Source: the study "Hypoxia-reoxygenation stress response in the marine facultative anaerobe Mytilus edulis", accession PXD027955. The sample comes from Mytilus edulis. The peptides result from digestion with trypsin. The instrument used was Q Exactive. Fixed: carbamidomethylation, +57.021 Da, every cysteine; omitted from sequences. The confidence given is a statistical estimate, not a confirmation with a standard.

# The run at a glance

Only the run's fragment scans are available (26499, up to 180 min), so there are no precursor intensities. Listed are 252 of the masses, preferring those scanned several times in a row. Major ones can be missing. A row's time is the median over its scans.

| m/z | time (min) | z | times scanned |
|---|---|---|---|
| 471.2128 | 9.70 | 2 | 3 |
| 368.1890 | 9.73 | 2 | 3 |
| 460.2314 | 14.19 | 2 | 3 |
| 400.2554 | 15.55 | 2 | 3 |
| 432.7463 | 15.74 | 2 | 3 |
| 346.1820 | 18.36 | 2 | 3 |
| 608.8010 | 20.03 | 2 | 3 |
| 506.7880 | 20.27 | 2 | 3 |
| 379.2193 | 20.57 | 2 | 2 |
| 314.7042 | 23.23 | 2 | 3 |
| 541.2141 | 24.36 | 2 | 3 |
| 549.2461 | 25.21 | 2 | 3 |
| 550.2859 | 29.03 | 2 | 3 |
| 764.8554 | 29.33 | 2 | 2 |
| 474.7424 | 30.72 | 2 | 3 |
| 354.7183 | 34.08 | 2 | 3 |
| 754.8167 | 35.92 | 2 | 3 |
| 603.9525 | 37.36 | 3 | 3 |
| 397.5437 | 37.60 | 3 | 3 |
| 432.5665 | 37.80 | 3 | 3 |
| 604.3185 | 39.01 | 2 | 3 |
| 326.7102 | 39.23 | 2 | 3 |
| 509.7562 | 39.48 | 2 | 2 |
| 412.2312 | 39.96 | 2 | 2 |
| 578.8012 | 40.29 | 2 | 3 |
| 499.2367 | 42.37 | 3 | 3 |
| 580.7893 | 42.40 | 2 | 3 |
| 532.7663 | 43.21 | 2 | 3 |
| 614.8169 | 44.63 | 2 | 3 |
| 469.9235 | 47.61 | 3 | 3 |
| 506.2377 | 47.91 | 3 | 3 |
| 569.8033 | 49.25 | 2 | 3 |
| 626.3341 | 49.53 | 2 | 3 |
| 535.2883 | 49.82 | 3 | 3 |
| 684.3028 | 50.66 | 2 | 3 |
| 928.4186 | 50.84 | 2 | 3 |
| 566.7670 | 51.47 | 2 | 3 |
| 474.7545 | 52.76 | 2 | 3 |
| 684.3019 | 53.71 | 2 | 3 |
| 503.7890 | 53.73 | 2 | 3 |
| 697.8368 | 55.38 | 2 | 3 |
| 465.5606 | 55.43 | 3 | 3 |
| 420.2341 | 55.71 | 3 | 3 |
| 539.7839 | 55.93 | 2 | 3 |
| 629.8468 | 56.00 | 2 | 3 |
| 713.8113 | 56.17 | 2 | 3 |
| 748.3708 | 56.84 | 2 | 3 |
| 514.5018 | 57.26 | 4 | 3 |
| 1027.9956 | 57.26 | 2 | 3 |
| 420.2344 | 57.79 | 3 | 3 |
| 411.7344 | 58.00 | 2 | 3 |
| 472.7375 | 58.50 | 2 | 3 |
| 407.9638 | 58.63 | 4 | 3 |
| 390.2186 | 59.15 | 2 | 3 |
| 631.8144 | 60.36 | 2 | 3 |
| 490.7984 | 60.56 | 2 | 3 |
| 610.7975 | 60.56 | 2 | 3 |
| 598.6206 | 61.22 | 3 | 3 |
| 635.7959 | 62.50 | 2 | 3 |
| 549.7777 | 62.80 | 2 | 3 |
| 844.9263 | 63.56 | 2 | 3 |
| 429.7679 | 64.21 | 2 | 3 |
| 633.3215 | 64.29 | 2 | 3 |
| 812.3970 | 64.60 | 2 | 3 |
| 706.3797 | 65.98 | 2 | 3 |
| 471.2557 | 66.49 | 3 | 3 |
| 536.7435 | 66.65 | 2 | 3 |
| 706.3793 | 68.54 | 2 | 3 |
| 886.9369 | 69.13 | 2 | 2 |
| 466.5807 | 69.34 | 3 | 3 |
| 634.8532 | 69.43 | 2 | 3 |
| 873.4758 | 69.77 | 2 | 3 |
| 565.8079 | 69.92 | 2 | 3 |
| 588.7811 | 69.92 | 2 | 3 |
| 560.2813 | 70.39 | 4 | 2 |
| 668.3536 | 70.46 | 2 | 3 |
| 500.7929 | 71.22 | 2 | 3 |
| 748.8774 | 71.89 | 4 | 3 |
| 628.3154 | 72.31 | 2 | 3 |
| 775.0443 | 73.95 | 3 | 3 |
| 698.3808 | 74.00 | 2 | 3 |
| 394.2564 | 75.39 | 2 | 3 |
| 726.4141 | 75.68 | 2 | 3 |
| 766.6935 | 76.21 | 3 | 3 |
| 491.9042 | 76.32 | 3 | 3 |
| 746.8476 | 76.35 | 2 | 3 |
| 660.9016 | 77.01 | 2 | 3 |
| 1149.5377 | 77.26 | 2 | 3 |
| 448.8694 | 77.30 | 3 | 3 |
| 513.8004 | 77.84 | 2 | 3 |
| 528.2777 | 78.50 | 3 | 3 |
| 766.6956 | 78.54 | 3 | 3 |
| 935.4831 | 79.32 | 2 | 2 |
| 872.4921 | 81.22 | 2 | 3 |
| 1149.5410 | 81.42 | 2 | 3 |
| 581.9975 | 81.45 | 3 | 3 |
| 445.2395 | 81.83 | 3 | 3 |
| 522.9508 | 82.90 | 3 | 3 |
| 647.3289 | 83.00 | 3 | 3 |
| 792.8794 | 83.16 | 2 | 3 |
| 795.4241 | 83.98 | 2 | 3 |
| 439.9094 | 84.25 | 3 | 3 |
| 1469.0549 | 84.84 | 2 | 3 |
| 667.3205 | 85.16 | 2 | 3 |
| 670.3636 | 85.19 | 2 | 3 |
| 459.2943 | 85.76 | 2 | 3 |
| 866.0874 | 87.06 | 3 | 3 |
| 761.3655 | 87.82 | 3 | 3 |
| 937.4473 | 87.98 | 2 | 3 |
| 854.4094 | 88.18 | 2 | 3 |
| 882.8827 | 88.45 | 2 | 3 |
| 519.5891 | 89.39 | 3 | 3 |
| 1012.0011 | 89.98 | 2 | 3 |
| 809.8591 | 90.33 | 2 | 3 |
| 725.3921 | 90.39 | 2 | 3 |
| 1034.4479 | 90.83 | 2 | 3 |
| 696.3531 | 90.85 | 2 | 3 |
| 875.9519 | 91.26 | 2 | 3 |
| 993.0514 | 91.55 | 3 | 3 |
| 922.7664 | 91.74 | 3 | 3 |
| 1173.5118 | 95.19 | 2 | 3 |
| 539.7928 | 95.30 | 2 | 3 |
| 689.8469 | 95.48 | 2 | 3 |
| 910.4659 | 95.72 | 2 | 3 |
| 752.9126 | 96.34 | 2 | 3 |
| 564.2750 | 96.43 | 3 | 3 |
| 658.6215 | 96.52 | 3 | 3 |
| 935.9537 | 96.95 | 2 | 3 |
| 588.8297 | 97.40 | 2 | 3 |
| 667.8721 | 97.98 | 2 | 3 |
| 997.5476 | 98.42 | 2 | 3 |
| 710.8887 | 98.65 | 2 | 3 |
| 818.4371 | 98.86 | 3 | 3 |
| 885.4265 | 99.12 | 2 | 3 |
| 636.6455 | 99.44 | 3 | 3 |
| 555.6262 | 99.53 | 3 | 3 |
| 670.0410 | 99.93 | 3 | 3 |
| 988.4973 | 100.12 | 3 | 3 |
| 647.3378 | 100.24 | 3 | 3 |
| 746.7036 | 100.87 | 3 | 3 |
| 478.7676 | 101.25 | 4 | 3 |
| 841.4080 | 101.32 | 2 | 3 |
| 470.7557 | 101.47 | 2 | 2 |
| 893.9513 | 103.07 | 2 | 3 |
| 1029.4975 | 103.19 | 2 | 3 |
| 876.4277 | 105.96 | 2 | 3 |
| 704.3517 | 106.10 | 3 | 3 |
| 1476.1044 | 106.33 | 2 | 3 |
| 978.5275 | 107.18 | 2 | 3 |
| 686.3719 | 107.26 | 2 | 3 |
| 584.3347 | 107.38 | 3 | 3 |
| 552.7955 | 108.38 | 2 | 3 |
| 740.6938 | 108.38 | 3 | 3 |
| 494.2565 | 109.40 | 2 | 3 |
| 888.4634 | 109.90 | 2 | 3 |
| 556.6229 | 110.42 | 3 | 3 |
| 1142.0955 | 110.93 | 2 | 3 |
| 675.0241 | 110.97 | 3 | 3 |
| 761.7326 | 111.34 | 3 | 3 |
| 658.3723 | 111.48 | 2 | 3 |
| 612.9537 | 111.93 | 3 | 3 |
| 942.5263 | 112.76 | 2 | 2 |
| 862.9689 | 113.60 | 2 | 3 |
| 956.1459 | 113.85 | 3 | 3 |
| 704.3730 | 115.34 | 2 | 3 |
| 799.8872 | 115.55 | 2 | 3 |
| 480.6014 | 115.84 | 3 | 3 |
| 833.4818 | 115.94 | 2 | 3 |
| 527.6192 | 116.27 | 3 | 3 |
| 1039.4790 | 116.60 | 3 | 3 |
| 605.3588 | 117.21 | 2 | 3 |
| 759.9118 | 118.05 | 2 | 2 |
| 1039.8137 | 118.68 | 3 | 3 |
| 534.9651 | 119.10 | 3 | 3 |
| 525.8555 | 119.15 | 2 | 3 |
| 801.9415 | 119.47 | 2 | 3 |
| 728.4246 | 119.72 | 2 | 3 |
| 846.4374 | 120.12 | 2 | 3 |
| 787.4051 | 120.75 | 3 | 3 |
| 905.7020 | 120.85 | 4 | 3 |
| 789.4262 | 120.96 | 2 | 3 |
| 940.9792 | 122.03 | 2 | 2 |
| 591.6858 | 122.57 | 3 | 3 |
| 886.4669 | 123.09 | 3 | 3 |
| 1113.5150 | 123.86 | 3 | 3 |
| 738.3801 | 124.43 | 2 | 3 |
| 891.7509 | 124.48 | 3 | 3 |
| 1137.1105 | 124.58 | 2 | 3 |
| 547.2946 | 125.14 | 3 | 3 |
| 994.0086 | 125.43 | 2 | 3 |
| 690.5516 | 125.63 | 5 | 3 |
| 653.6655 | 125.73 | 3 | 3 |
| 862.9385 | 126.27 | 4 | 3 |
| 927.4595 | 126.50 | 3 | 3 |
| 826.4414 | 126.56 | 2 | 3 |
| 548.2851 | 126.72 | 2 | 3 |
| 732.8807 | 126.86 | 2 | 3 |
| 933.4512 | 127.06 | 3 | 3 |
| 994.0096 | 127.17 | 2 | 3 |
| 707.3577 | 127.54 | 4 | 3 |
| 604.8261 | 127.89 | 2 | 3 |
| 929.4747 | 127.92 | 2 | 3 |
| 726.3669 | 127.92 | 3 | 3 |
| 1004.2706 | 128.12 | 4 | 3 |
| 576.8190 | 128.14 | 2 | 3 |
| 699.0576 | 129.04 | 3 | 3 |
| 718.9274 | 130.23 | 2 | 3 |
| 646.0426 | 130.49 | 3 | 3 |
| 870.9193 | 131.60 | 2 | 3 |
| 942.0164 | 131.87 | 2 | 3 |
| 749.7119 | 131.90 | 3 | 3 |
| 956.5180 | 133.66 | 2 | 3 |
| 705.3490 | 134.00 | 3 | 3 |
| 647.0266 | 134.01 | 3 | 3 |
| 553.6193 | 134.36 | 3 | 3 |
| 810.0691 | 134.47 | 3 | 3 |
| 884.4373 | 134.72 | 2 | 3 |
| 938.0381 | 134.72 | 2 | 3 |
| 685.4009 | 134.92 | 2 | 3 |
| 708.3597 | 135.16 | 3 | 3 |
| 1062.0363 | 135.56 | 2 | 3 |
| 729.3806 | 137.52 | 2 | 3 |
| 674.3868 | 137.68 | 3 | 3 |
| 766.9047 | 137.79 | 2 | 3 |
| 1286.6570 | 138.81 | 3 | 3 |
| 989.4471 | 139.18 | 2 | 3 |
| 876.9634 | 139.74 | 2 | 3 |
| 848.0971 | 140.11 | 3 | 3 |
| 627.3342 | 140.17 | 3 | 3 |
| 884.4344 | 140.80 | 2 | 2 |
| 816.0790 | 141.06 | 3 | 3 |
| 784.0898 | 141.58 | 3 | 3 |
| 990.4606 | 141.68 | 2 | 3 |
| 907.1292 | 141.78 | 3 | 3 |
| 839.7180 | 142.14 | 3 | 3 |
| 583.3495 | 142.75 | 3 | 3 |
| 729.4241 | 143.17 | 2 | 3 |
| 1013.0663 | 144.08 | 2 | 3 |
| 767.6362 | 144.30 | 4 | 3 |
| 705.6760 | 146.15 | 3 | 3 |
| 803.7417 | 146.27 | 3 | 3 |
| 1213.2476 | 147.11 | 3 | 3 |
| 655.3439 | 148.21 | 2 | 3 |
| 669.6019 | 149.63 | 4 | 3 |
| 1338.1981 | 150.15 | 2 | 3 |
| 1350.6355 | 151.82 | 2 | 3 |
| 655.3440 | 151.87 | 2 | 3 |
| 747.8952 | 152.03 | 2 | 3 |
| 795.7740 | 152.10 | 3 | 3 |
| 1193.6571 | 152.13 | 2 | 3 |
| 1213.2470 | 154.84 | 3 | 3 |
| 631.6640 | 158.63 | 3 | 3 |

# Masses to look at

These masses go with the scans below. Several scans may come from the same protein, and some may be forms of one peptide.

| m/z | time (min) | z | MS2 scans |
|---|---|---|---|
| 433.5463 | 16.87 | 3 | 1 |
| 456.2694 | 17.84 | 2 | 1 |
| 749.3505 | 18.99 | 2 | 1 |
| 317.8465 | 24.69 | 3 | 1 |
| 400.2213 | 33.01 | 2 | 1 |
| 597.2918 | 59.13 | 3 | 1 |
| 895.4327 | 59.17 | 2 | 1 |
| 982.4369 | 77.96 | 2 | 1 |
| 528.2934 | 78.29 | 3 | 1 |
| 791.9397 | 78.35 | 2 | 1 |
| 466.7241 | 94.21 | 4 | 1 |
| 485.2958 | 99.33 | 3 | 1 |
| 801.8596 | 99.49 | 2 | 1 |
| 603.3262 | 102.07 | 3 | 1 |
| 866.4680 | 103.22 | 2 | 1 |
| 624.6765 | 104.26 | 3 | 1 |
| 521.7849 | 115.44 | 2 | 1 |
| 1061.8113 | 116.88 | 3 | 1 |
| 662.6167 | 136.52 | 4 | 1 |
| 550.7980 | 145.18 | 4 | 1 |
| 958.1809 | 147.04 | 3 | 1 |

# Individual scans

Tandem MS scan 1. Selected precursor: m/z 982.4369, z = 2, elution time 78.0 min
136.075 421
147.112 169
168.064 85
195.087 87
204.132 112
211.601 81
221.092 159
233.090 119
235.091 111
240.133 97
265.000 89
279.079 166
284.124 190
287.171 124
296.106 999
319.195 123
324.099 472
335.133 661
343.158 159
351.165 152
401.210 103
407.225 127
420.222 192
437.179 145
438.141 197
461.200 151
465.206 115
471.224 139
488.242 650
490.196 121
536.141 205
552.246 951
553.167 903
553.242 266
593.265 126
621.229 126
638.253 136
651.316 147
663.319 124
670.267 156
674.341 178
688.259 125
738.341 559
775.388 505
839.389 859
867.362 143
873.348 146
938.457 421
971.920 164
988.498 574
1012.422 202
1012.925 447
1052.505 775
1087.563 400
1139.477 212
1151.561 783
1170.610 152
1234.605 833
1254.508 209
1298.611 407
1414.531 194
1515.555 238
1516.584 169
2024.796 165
Annotation:
147.11 → y1
204.13 → y2
351.17 → y3
465.21 → y4
552.25 → y5
651.32 → y6
738.34 → y7
839.39 → y8
938.46 → y9
1052.51 → y10
1151.56 → y11
1298.61 → y12
324.10 → b2
438.14 → b3
553.17 → b4
287.17 → y3-CH4SO
401.21 → y4-CH4SO
488.24 → y5-CH4SO
674.34 → y7-CH4SO
775.39 → y8-CH4SO
988.50 → y10-CH4SO
1087.56 → y11-CH4SO
1234.61 → y12-CH4SO
536.14 → b4-NH3
296.11 → a2
343.16 → int. NDL
490.20 → int. NDLM(ox)
136.08 → immonium Y
Putative IDs: {"CYNDLM(ox)VNVTSVSNM(ox)GK": "90%"}
Protein: protein-tyrosine-phosphatase (MEDL_8961, A0A8S3QEE9)

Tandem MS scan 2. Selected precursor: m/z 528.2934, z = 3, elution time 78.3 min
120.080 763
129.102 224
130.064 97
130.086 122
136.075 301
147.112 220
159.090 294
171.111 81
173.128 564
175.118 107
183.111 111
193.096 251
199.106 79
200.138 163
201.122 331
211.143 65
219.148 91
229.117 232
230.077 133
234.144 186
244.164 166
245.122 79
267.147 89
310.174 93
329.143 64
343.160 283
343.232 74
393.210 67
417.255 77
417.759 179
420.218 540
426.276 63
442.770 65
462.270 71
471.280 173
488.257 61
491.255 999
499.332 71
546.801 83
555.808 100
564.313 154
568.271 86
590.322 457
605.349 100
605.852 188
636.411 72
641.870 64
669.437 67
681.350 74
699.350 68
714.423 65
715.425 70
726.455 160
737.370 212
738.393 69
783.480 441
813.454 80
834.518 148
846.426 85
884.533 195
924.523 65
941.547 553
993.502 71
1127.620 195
Annotation:
147.11 → y1
343.23 → y3
499.33 → y4
669.44 → y6
726.46 → y7
783.48 → y8
884.53 → y9
442.77 → y9++
941.55 → y10
471.28 → y10++
1127.62 → y11
564.31 → y11++
229.12 → b2
343.16 → b3
699.35 → b6
129.10 → y1-H2O
130.09 → y1-NH3
924.52 → y10-NH3
462.27 → y10-H2O++
555.81 → y11-NH3++
201.12 → a2
159.09 → immonium W
Putative IDs: {"LDNIWGTGGGIRPVK": "99%"}
Protein: Programmed cell death protein 4 (MEDL_41534, A0A8S3T5C1)
Further peaks fit a co-eluting peptide: EKQEAIFFVAGTSR (3+, m/z 528.28): y1 175.12, y4 420.22, y5 491.26, y6 590.32, b7 846.43, b8 993.50

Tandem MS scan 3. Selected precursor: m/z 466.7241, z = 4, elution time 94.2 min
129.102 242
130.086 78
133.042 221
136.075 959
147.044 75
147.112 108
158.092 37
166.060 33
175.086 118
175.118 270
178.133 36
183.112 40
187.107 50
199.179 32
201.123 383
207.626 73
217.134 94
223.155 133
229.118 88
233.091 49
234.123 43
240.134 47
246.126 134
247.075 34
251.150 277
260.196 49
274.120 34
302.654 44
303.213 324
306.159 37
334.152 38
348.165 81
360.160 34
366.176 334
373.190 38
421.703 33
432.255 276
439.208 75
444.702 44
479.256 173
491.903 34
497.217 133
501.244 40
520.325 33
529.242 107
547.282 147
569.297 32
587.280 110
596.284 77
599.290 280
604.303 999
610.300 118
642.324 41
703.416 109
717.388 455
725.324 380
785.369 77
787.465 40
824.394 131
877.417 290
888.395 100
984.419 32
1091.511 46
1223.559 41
Annotation:
175.12 → y1
303.21 → y2
432.26 → y3
547.28 → y4
604.30 → y5
302.65 → y5++
717.39 → y6
877.42 → y7
439.21 → y7++
1091.51 → y9
529.24 → b4
642.32 → b5
888.40 → b7
444.70 → b7++
158.09 → y1-NH3
207.63 → y3-H2O++
587.28 → y5-NH3
501.24 → a4
201.12 → int. DI-CO
223.16 → int. IH-CO
229.12 → int. DI
246.13 → int. CL-CO
247.08 → int. MD
251.15 → int. IH
274.12 → int. CL
360.16 → int. IMD
366.18 → int. DIH
373.19 → int. VCL
479.26 → int. DIHI
497.22 → int. HIMD
133.04 → immonium C(cam)
136.08 → immonium Y
Putative IDs: {"YDIHIMDVCLGDEKR": "99%"}
Protein: protein-tyrosine-phosphatase (MEDL_8961, A0A8S3QEE9)

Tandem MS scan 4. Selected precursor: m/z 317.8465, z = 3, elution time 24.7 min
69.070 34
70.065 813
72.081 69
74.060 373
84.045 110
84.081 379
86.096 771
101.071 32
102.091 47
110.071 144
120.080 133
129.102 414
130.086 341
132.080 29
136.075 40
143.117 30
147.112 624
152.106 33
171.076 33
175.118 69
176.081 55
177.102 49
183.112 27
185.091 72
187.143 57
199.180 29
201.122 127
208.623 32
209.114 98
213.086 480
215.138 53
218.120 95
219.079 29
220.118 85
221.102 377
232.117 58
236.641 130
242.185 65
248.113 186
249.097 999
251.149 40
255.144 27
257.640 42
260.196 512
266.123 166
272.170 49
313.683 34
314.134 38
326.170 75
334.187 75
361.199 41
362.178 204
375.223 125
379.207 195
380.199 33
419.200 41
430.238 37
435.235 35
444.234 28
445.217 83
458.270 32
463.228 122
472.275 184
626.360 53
Annotation:
147.11 → y1
74.06 → y1++
260.20 → y2
375.22 → y3
472.28 → y4
236.64 → y4++
266.12 → b2
379.21 → b3
129.10 → y1-H2O
130.09 → y1-NH3
242.19 → y2-H2O
248.11 → b2-H2O
249.10 → b2-NH3
361.20 → b3-H2O
362.18 → b3-NH3
463.23 → b4-NH3
232.12 → b4-NH3++
101.07 → a1
185.09 → int. PD-CO
187.14 → int. IT-CO
213.09 → int. PD
215.14 → int. IT
251.15 → int. HI
314.13 → int. TPD
326.17 → int. PDI
70.07 → immonium P
84.05 → immonium Q-NH3
84.08 → immonium K-NH3
86.10 → immonium L/I
110.07 → immonium H
Putative IDs: {"QHITPDIK": "99%"}
Protein: protein-tyrosine-phosphatase (MEDL_8961, A0A8S3QEE9)

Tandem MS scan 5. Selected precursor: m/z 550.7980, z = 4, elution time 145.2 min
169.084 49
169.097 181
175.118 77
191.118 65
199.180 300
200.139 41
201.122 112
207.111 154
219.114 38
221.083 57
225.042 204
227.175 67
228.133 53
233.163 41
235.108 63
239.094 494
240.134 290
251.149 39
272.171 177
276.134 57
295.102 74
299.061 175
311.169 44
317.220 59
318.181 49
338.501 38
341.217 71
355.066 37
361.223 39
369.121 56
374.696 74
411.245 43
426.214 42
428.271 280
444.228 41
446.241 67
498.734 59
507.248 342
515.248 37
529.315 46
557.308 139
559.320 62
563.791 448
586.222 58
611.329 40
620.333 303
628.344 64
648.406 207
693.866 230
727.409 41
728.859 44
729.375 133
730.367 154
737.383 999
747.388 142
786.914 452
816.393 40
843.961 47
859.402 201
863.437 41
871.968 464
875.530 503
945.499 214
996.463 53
Annotation:
175.12 → y1
272.17 → y2
428.27 → y3
747.39 → y6
507.25 → y8++
338.50 → y8+++
563.79 → y9++
620.33 → y10++
693.87 → y11++
737.38 → y12++
786.91 → y13++
871.97 → y15++
945.50 → y16++
169.10 → b2
240.13 → b3
311.17 → b4
628.34 → b7
727.41 → b8
411.25 → y3-NH3
729.38 → y6-H2O
730.37 → y6-NH3
859.40 → y7-NH3
996.46 → y8-NH3
498.73 → y8-NH3++
611.33 → y10-H2O++
191.12 → int. AF-CO
199.18 → int. LL-CO
207.11 → int. SF-CO
219.11 → int. AF
227.18 → int. LL
235.11 → int. SF
251.15 → int. LH
276.13 → int. AFG
318.18 → int. FGL
557.31 → int. PAAFGL
Putative IDs: {"APAAFGLVSFLLHEGFDRPR": "99%"}
Protein: SLC39A9 (MEDL_68840, A0A8S3VHW9)

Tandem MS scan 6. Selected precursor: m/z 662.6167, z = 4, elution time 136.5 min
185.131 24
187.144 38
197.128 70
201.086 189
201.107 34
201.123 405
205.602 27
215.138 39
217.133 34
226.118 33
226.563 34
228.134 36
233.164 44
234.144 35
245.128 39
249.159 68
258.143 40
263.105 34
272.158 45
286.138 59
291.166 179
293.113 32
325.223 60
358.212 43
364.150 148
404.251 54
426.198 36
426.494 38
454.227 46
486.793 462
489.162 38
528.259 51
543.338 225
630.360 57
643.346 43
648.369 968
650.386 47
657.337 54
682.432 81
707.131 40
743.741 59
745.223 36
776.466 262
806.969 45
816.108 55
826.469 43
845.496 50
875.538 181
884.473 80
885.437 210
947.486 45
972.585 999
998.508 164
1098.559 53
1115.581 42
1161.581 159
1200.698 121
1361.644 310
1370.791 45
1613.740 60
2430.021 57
Annotation:
234.14 → y2
291.17 → y3
404.25 → y4
648.37 → y6
776.47 → y7
875.54 → y8
972.59 → y9
486.79 → y9++
543.34 → y10++
1200.70 → y11
1370.79 → y13
806.97 → y15++
816.11 → y22+++
201.12 → b2
272.16 → b3
630.36 → y6-H2O
197.13 → int. PV
201.09 → int. AE
217.13 → int. PF-CO
228.13 → int. LN
245.13 → int. PF
258.14 → int. IGS
286.14 → int. GID
293.11 → int. EY
325.22 → int. PVK
358.21 → int. PFI
364.15 → int. AEY
Putative IDs: {"SLAEYLNDKLEGIDIPVKPFIGSK selected as M+1": "95%"}
Protein: RNA helicase (MEDL_52177, A0A8S3UBJ2)

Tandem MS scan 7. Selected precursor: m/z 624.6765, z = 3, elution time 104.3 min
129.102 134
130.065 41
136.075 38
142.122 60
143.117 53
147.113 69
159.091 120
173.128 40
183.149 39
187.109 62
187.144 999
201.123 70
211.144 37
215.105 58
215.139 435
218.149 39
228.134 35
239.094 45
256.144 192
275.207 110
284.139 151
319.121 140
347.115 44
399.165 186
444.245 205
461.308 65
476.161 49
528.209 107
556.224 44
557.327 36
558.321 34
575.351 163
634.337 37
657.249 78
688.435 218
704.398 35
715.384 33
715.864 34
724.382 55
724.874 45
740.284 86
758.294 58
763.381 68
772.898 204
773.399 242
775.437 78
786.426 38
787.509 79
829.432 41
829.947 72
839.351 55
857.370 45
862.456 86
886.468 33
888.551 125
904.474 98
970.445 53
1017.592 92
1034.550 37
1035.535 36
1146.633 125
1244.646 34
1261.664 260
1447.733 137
Annotation:
147.11 → y1
275.21 → y2
461.31 → y4
575.35 → y5
688.44 → y6
787.51 → y7
888.55 → y8
1017.59 → y9
1146.63 → y10
1261.66 → y11
1447.73 → y12
724.38 → y12++
772.90 → y13++
215.14 → b2
129.10 → y1-H2O
558.32 → y5-NH3
1244.65 → y11-NH3
715.86 → y12-NH3++
187.14 → a2
173.13 → int. TV-CO
183.15 → int. LP-CO
187.11 → int. SV
201.12 → int. TV
211.14 → int. LP
228.13 → int. IN
256.14 → int. PW-CO
284.14 → int. PW
399.17 → int. PWD
528.21 → int. PWDE
657.25 → int. PWDEE
758.29 → int. PWDEET
159.09 → immonium W
773.40 → y13++ isotope
Putative IDs: {"TILPWDEETVINSVKK": "99%"}
Protein: 3-methyl-2-oxobutanoate dehydrogenase (2-methylpropanoyl-transferring) (MEDL_32571, A0A8S3SDW7)

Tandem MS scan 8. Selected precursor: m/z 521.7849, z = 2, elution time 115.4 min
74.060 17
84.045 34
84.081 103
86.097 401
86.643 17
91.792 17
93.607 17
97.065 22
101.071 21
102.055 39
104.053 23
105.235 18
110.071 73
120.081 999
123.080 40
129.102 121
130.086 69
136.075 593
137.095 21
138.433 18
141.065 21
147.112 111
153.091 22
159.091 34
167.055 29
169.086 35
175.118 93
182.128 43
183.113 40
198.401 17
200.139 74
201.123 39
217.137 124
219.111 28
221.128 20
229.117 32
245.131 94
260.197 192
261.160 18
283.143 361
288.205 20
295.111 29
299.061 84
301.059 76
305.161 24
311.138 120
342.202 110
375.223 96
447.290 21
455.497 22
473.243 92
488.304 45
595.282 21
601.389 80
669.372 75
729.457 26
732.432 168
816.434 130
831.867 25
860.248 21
Annotation:
147.11 → y1
260.20 → y2
375.22 → y3
488.30 → y4
601.39 → y5
732.43 → y6
311.14 → b2
129.10 → y1-H2O
130.09 → y1-NH3
283.14 → a2
201.12 → int. LD-CO
217.14 → int. MI-CO
229.12 → int. LD
245.13 → int. MI
295.11 → int. YM
342.20 → int. ILD
473.24 → int. MILD
84.08 → immonium K-NH3
86.10 → immonium L/I
104.05 → immonium M
120.08 → immonium F
136.08 → immonium Y
Putative IDs: {"FYMILDLK": "99%"}
Protein: CLIC2 (MEDL_40750, A0A8S3T1F6)

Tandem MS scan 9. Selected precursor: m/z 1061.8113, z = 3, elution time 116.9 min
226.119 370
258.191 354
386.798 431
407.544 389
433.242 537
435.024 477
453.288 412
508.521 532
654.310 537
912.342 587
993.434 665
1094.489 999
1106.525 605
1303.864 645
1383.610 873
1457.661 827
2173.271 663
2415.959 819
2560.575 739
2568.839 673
Annotation:
654.31 → y5
1094.49 → y9
1457.66 → y12
1383.61 → b12
993.43 → b9-H2O
Putative IDs: {"LQNPEENGEVCIDNLAYEPDDLYENTK selected as M+1": "50%", "other": "50%"}
Protein: protein-tyrosine-phosphatase (MEDL_8961, A0A8S3QEE9), if the peptide is right

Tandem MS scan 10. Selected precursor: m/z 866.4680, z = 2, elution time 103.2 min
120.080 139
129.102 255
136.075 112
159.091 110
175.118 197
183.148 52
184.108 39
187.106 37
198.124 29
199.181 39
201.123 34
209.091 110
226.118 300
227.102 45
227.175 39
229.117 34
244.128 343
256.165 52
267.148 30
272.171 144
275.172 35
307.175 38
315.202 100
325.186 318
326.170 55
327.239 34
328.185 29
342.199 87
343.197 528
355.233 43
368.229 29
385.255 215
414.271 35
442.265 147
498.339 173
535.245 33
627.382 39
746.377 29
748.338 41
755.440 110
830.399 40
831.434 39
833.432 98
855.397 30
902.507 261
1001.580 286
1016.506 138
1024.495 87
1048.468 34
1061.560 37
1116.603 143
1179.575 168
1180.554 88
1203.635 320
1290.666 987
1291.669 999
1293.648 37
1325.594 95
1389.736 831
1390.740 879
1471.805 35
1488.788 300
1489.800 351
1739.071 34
Annotation:
175.12 → y1
385.26 → y3
498.34 → y4
627.38 → y5
755.44 → y6
902.51 → y7
1001.58 → y8
1116.60 → y9
1203.64 → y10
1290.67 → y11
1389.74 → y12
244.13 → b2
343.20 → b3
442.27 → b4
368.23 → y3-NH3
226.12 → b2-H2O
227.10 → b2-NH3
325.19 → b3-H2O
326.17 → b3-NH3
315.20 → a3
414.27 → a4
187.11 → int. VS
327.24 → int. KVV
120.08 → immonium F
1291.67 → y11 isotope
1390.74 → y12 isotope
Putative IDs: {"DKVVSSDVFQELPLR": "99%"}
Protein: Programmed cell death protein 4 (MEDL_41534, A0A8S3T5C1)

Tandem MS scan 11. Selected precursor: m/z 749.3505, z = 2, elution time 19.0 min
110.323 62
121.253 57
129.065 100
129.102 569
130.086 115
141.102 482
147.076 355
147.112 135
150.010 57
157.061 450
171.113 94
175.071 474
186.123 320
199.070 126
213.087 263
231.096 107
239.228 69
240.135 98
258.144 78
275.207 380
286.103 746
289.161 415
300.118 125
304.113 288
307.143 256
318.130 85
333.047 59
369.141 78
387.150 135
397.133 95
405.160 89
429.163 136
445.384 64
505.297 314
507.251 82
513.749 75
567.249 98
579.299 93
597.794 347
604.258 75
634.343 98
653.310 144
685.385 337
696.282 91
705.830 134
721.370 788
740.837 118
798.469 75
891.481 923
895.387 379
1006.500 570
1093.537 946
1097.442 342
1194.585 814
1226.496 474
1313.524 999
Annotation:
147.11 → y1
275.21 → y2
505.30 → y4
634.34 → y5
721.37 → y6
891.48 → y8
1006.50 → y9
1093.54 → y10
1194.59 → y11
597.79 → y11++
705.83 → y13++
175.07 → b2
304.11 → b3
405.16 → b4
129.10 → y1-H2O
130.09 → y1-NH3
653.31 → y12-H2O++
157.06 → b2-H2O
286.10 → b3-H2O
387.15 → b4-H2O
147.08 → a2
740.84 → prec-NH3++
171.11 → int. GL
213.09 → int. ET-H2O
231.10 → int. ET
240.14 → int. EK-H2O
258.14 → int. EK
300.12 → int. SET-H2O
318.13 → int. SET
Putative IDs: {"SSETSDGLSETEKK": "99%"}
Protein: RNA helicase (MEDL_52177, A0A8S3UBJ2)

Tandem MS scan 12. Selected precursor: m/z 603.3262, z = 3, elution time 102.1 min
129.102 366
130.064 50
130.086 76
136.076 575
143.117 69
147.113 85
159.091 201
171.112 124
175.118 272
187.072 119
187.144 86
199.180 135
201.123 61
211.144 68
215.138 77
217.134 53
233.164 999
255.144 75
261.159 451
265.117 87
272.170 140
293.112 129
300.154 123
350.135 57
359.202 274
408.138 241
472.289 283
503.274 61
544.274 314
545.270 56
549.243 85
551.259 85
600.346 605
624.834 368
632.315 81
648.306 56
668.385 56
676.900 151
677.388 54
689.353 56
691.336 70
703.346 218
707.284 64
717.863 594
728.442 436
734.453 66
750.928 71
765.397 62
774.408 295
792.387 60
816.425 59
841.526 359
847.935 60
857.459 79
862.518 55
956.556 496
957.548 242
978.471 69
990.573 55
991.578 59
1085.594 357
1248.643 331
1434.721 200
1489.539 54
Annotation:
175.12 → y1
272.17 → y2
359.20 → y3
472.29 → y4
600.35 → y5
728.44 → y6
841.53 → y7
956.56 → y8
1085.59 → y9
1248.64 → y10
624.83 → y10++
689.35 → y11++
1434.72 → y12
717.86 → y12++
774.41 → y13++
847.94 → y14++
261.16 → b2
255.14 → y2-NH3
765.40 → y13-H2O++
233.16 → a2
143.12 → int. IG-CO
171.11 → int. IG
187.07 → int. GE
201.12 → int. LS
265.12 → int. EY-CO
293.11 → int. EY
300.15 → int. IGE
350.14 → int. GEY
408.14 → int. YED
136.08 → immonium Y
Putative IDs: {"LFIGEYEDLKQLSPR": "99%"}
Protein: protein-tyrosine-phosphatase (MEDL_8961, A0A8S3QEE9)

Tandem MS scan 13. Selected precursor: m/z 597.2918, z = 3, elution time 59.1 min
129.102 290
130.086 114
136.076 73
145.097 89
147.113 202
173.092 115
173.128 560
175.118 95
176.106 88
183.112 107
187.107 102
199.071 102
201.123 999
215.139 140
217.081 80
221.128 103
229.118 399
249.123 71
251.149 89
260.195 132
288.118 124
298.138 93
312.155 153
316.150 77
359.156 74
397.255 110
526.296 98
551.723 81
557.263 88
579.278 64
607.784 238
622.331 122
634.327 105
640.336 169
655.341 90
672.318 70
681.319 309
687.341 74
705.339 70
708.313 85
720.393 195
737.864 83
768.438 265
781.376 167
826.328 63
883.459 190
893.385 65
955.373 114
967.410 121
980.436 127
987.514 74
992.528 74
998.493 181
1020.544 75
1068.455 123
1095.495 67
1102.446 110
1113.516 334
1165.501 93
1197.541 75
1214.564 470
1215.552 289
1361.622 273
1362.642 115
Annotation:
147.11 → y1
260.20 → y2
397.26 → y3
526.30 → y4
640.34 → y5
768.44 → y6
883.46 → y7
998.49 → y8
1113.52 → y9
557.26 → y9++
1214.56 → y10
607.78 → y10++
1361.62 → y11
681.32 → y11++
737.86 → y12++
781.38 → y13++
229.12 → b2
316.15 → b3
129.10 → y1-H2O
130.09 → y1-NH3
622.33 → y5-H2O
1095.50 → y9-H2O
1197.54 → y10-NH3
672.32 → y11-H2O++
298.14 → b3-H2O
201.12 → a2
199.07 → int. ES-H2O
217.08 → int. ES
221.13 → int. FT-CO
249.12 → int. FT
251.15 → int. HL
359.16 → int. DDK
Putative IDs: {"VESLFTDDDKNEHLK": "99%"}
Protein: ARHGDI (MEDL_63988, A0A8S3VBZ6)

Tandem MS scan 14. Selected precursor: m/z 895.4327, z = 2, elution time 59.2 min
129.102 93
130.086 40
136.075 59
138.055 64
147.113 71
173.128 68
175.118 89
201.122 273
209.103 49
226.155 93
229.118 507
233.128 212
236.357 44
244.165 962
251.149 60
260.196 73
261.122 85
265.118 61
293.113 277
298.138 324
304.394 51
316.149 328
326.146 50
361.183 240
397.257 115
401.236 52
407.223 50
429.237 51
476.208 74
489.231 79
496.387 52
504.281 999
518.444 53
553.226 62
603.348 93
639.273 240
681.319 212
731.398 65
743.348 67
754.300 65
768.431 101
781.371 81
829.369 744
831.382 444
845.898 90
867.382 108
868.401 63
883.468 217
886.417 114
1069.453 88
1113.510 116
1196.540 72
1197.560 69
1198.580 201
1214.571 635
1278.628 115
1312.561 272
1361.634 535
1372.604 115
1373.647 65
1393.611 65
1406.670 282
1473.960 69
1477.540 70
The same neutral mass as scan 13, in a different charge state and at about the same time. Recurring here: scan 13's y3, y6, y7, y9, y10, y11, y11++ and y13++.
Annotation:
147.11 → y1
260.20 → y2
397.26 → y3
768.43 → y6
883.47 → y7
1113.51 → y9
1214.57 → y10
1361.63 → y11
681.32 → y11++
781.37 → y13++
845.90 → y14++
229.12 → b2
316.15 → b3
429.24 → b4
1393.61 → b12
129.10 → y1-H2O
130.09 → y1-NH3
1196.54 → y10-H2O
298.14 → b3-H2O
201.12 → a2
401.24 → a4
886.42 → prec-H2O++
Putative IDs: {"VESLFTDDDKNEHLK": "99%"}
Protein: ARHGDI (MEDL_63988, A0A8S3VBZ6)

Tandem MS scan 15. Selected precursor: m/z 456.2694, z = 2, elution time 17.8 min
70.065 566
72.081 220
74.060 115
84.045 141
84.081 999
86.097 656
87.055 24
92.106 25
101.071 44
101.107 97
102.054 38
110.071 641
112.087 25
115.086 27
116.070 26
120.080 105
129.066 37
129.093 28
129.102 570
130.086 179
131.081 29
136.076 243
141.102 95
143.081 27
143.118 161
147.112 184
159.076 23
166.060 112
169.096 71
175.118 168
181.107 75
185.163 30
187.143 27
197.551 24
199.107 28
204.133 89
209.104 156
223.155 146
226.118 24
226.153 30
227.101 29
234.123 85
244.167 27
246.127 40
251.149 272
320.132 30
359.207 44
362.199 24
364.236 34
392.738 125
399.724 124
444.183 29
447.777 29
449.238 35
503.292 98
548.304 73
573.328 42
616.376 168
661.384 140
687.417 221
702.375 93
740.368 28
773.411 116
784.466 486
Annotation:
147.11 → y1
204.13 → y2
362.20 → y4
449.24 → y5
548.30 → y6
661.38 → y7
399.72 → y8++
251.15 → b2
364.24 → b3
129.10 → y1-H2O
130.09 → y1-NH3
223.16 → a2
72.08 → immonium V
84.08 → immonium K-NH3
86.10 → immonium L/I
101.11 → immonium K
110.07 → immonium H
Putative IDs: {"LHIVSSAGK": "99%"}
Protein: Elongator complex protein 1 (MEDL_53666, A0A8S3U6R8)

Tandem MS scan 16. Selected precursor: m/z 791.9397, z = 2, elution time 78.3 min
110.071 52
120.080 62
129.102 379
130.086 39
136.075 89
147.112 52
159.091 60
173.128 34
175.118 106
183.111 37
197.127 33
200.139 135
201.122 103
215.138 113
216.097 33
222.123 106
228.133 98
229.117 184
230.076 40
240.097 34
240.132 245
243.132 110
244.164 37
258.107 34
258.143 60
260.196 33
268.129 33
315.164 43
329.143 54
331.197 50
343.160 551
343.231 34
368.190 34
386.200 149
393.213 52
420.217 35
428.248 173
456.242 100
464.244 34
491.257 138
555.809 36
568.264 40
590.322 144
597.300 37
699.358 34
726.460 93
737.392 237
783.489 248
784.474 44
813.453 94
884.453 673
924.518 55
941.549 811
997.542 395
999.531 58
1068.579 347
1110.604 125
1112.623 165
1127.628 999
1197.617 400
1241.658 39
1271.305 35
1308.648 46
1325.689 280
The same neutral mass as scan 2, at another charge and at about the same time. The peaks in common include that scan's b2, b3, y1, y3, y7, y8, y10 and y11.
Annotation:
147.11 → y1
343.23 → y3
726.46 → y7
783.49 → y8
941.55 → y10
1127.63 → y11
229.12 → b2
343.16 → b3
456.24 → b4
129.10 → y1-H2O
130.09 → y1-NH3
924.52 → y10-NH3
1110.60 → y11-NH3
555.81 → y11-NH3++
201.12 → a2
315.16 → a3
428.25 → a4
216.10 → int. GTG
228.13 → int. GGI
159.09 → immonium W
Putative IDs: {"LDNIWGTGGGIRPVK": "99%"}
Protein: Programmed cell death protein 4 (MEDL_41534, A0A8S3T5C1)
Further peaks fit a co-eluting peptide: EKQEAIFFVAGTSR (2+, m/z 791.91): y1 175.12, b2 258.14, b3 386.20, y4 420.22, y5 491.26, y6 590.32, y7 737.39, y8 884.45, y9 997.54, y10 1068.58, y11 1197.62

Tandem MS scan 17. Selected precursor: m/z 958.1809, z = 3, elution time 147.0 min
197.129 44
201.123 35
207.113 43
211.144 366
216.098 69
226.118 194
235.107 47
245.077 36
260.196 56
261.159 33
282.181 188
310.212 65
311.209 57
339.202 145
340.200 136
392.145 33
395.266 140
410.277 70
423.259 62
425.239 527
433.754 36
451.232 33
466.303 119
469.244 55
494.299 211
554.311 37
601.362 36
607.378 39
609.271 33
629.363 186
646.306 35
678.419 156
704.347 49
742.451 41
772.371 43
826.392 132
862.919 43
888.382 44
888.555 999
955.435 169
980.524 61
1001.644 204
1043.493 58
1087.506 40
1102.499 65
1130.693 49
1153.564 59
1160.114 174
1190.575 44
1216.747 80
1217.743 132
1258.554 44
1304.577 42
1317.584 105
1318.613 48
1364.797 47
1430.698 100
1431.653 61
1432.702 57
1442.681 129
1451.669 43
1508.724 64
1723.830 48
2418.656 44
Annotation: none made
Putative IDs: no confident match

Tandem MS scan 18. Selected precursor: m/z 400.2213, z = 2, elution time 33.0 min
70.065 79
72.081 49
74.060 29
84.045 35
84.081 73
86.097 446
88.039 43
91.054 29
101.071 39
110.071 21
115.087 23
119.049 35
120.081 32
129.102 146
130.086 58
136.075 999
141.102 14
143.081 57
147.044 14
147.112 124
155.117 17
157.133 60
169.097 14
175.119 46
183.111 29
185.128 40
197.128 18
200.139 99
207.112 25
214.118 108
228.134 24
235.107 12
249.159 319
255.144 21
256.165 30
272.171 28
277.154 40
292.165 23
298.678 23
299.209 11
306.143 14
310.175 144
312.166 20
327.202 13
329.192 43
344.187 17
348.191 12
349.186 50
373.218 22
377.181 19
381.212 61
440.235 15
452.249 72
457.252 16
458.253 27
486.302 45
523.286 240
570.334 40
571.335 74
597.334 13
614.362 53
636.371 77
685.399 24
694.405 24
Annotation:
147.11 → y1
310.18 → y2
381.21 → y3
452.25 → y4
523.29 → y5
636.37 → y6
277.15 → b2
348.19 → b3
129.10 → y1-H2O
130.09 → y1-NH3
292.17 → y2-H2O
249.16 → a2
115.09 → int. AA-CO
143.08 → int. AA
157.13 → int. LA-CO
185.13 → int. LA
207.11 → int. AY-CO
214.12 → int. AAA
235.11 → int. AY
256.17 → int. LAA
306.14 → int. AAY
327.20 → int. LAAA
377.18 → int. AAAY
84.08 → immonium K-NH3
86.10 → immonium L/I
136.08 → immonium Y
Putative IDs: {"YLAAAYK": "99%"}
Protein: CLIC2 (MEDL_40750, A0A8S3T1F6)

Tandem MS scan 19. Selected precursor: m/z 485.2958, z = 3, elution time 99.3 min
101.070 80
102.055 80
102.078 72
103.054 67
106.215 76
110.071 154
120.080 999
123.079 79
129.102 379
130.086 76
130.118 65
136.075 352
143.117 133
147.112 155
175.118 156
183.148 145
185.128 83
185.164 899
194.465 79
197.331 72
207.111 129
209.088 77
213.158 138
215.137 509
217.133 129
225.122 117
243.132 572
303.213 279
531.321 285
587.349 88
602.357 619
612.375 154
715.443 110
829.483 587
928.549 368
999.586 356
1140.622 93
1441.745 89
Annotation:
147.11 → y1
303.21 → y2
531.32 → y4
602.36 → y5
715.44 → y6
829.48 → y7
928.55 → y8
999.59 → y9
213.16 → b2
129.10 → y1-H2O
130.09 → y1-NH3
185.16 → a2
185.13 → int. LA
215.14 → int. LE-CO
225.12 → int. LE-H2O
243.13 → int. LE
102.06 → immonium E
Putative IDs: {"VLELAVNLALDRK": "99%"}
Protein: Programmed cell death protein 4 (MEDL_41534, A0A8S3T5C1)

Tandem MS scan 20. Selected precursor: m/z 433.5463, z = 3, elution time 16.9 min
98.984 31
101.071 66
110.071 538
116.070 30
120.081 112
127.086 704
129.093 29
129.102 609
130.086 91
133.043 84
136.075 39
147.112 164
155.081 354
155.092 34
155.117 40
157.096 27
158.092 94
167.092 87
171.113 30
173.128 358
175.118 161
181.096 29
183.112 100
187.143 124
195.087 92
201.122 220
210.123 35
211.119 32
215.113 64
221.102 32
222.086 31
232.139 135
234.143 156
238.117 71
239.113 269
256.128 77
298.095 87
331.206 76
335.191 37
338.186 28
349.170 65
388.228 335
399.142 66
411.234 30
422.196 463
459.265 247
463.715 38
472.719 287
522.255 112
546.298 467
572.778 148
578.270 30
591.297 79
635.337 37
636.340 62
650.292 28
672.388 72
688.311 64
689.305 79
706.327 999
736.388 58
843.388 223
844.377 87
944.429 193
Annotation:
175.12 → y1
232.14 → y2
331.21 → y3
388.23 → y4
459.27 → y5
546.30 → y6
706.33 → y7
843.39 → y8
422.20 → y8++
944.43 → y9
472.72 → y9++
522.26 → y10++
572.78 → y11++
155.08 → b2
256.13 → b3
158.09 → y1-NH3
215.11 → y2-NH3
688.31 → y7-H2O
689.31 → y7-NH3
463.72 → y9-H2O++
238.12 → b3-H2O
127.09 → a2
129.10 → int. GV-CO
157.10 → int. GV
173.13 → int. TV-CO
183.11 → int. TV-H2O
201.12 → int. TV
211.12 → int. TH-CO
221.10 → int. TH-H2O
239.11 → int. TH
298.10 → int. HC
399.14 → int. THC
110.07 → immonium H
133.04 → immonium C(cam)
Putative IDs: {"GPTVTHCSAGVGR": "99%"}
Protein: protein-tyrosine-phosphatase (MEDL_8961, A0A8S3QEE9)

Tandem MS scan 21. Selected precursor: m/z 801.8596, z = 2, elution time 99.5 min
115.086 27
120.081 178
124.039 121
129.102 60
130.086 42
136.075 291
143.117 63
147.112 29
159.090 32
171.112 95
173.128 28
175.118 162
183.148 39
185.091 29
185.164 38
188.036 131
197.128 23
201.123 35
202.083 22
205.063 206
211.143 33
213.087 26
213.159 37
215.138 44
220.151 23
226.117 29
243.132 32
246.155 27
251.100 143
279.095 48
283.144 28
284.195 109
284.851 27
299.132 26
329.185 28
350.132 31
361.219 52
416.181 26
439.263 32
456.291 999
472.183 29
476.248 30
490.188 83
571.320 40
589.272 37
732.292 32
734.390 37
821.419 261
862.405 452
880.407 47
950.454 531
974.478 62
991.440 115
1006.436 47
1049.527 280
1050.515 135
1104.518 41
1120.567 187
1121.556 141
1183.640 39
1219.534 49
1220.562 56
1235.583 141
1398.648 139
Annotation:
175.12 → y1
246.16 → y2
456.29 → y4
571.32 → y5
734.39 → y6
821.42 → y7
950.45 → y8
1049.53 → y9
1120.57 → y10
1235.58 → y11
1398.65 → y12
205.06 → b2
439.26 → y4-NH3
490.19 → b5-CH4SO
183.15 → int. PL-CO
185.09 → int. DP-CO
211.14 → int. PL
213.09 → int. DP
251.10 → int. SY
279.10 → int. YD
350.13 → int. YDA
136.08 → immonium Y
Putative IDs: {"GM(ox)YDAVESYDPLAR": "99%"}
Protein: Mitochondrial mRNA-processing protein COX24 C-terminal domain-containing protein (MEDL_31830, A0A8S3SAC8)
Further peaks fit a co-eluting peptide: AVLVDLEPGTMDSVR (2+, m/z 801.41): b2 171.11, b3 284.20, y3 361.22, y4 476.25, y8 862.41

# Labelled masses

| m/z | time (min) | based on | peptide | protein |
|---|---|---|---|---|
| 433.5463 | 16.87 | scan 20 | GPTVTHCSAGVGR | protein-tyrosine-phosphatase (A0A8S3QEE9) |
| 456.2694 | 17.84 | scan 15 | LHIVSSAGK | Elongator complex protein 1 (A0A8S3U6R8) |
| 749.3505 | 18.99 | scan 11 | SSETSDGLSETEKK | RNA helicase (A0A8S3UBJ2) |
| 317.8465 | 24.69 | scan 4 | QHITPDIK | protein-tyrosine-phosphatase (A0A8S3QEE9) |
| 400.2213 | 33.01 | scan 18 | YLAAAYK | CLIC2 (A0A8S3T1F6) |
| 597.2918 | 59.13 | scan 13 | VESLFTDDDKNEHLK | ARHGDI (A0A8S3VBZ6) |
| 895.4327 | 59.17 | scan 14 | VESLFTDDDKNEHLK | ARHGDI (A0A8S3VBZ6) |
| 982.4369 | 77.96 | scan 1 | CYNDLM(ox)VNVTSVSNM(ox)GK | protein-tyrosine-phosphatase (A0A8S3QEE9) |
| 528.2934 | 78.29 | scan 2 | LDNIWGTGGGIRPVK | Programmed cell death protein 4 (A0A8S3T5C1) |
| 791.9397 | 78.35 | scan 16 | LDNIWGTGGGIRPVK | Programmed cell death protein 4 (A0A8S3T5C1) |
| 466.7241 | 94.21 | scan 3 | YDIHIMDVCLGDEKR | protein-tyrosine-phosphatase (A0A8S3QEE9) |
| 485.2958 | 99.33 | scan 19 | VLELAVNLALDRK | Programmed cell death protein 4 (A0A8S3T5C1) |
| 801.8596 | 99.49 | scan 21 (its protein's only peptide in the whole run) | GM(ox)YDAVESYDPLAR | Mitochondrial mRNA-processing protein COX24 C-terminal domain-containing protein (A0A8S3SAC8) (rests on one peptide) |
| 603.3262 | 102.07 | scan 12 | LFIGEYEDLKQLSPR | protein-tyrosine-phosphatase (A0A8S3QEE9) |
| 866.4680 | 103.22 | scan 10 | DKVVSSDVFQELPLR | Programmed cell death protein 4 (A0A8S3T5C1) |
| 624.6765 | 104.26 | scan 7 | TILPWDEETVINSVKK | 3-methyl-2-oxobutanoate dehydrogenase (2-methylpropanoyl-transferring) (A0A8S3SDW7) |
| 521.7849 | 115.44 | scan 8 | FYMILDLK | CLIC2 (A0A8S3T1F6) |
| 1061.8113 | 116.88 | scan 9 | LQNPEENGEVCIDNLAYEPDDLYENTK selected as M+1 (uncertain) | protein-tyrosine-phosphatase (A0A8S3QEE9), if the peptide is right |
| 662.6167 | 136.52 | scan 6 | SLAEYLNDKLEGIDIPVKPFIGSK selected as M+1 | RNA helicase (A0A8S3UBJ2) |
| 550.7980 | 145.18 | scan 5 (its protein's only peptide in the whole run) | APAAFGLVSFLLHEGFDRPR | SLC39A9 (A0A8S3VHW9) (rests on one peptide) |
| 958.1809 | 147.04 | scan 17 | no label | - |

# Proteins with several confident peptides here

- Scans 1, 3, 4, 12 and 20: 5 peptides of protein-tyrosine-phosphatase (MEDL_8961, A0A8S3QEE9). These scans cover residues 151-165, 275-306 and 337-357 of its 454 residues. Scan 9 may belong here too.
- Scans 2, 10, 16 and 19: 3 peptides of Programmed cell death protein 4 (MEDL_41534, A0A8S3T5C1). These scans cover residues 235-247, 346-360 and 471-485 of its 524 residues.
- Scans 6 and 11: 2 peptides of RNA helicase (MEDL_52177, A0A8S3UBJ2). These scans cover residues 1076-1113 of its 1367 residues.
- Scans 8 and 18: 2 peptides of CLIC2 (MEDL_40750, A0A8S3T1F6). These scans cover residues 35-42 and 190-196 of its 249 residues.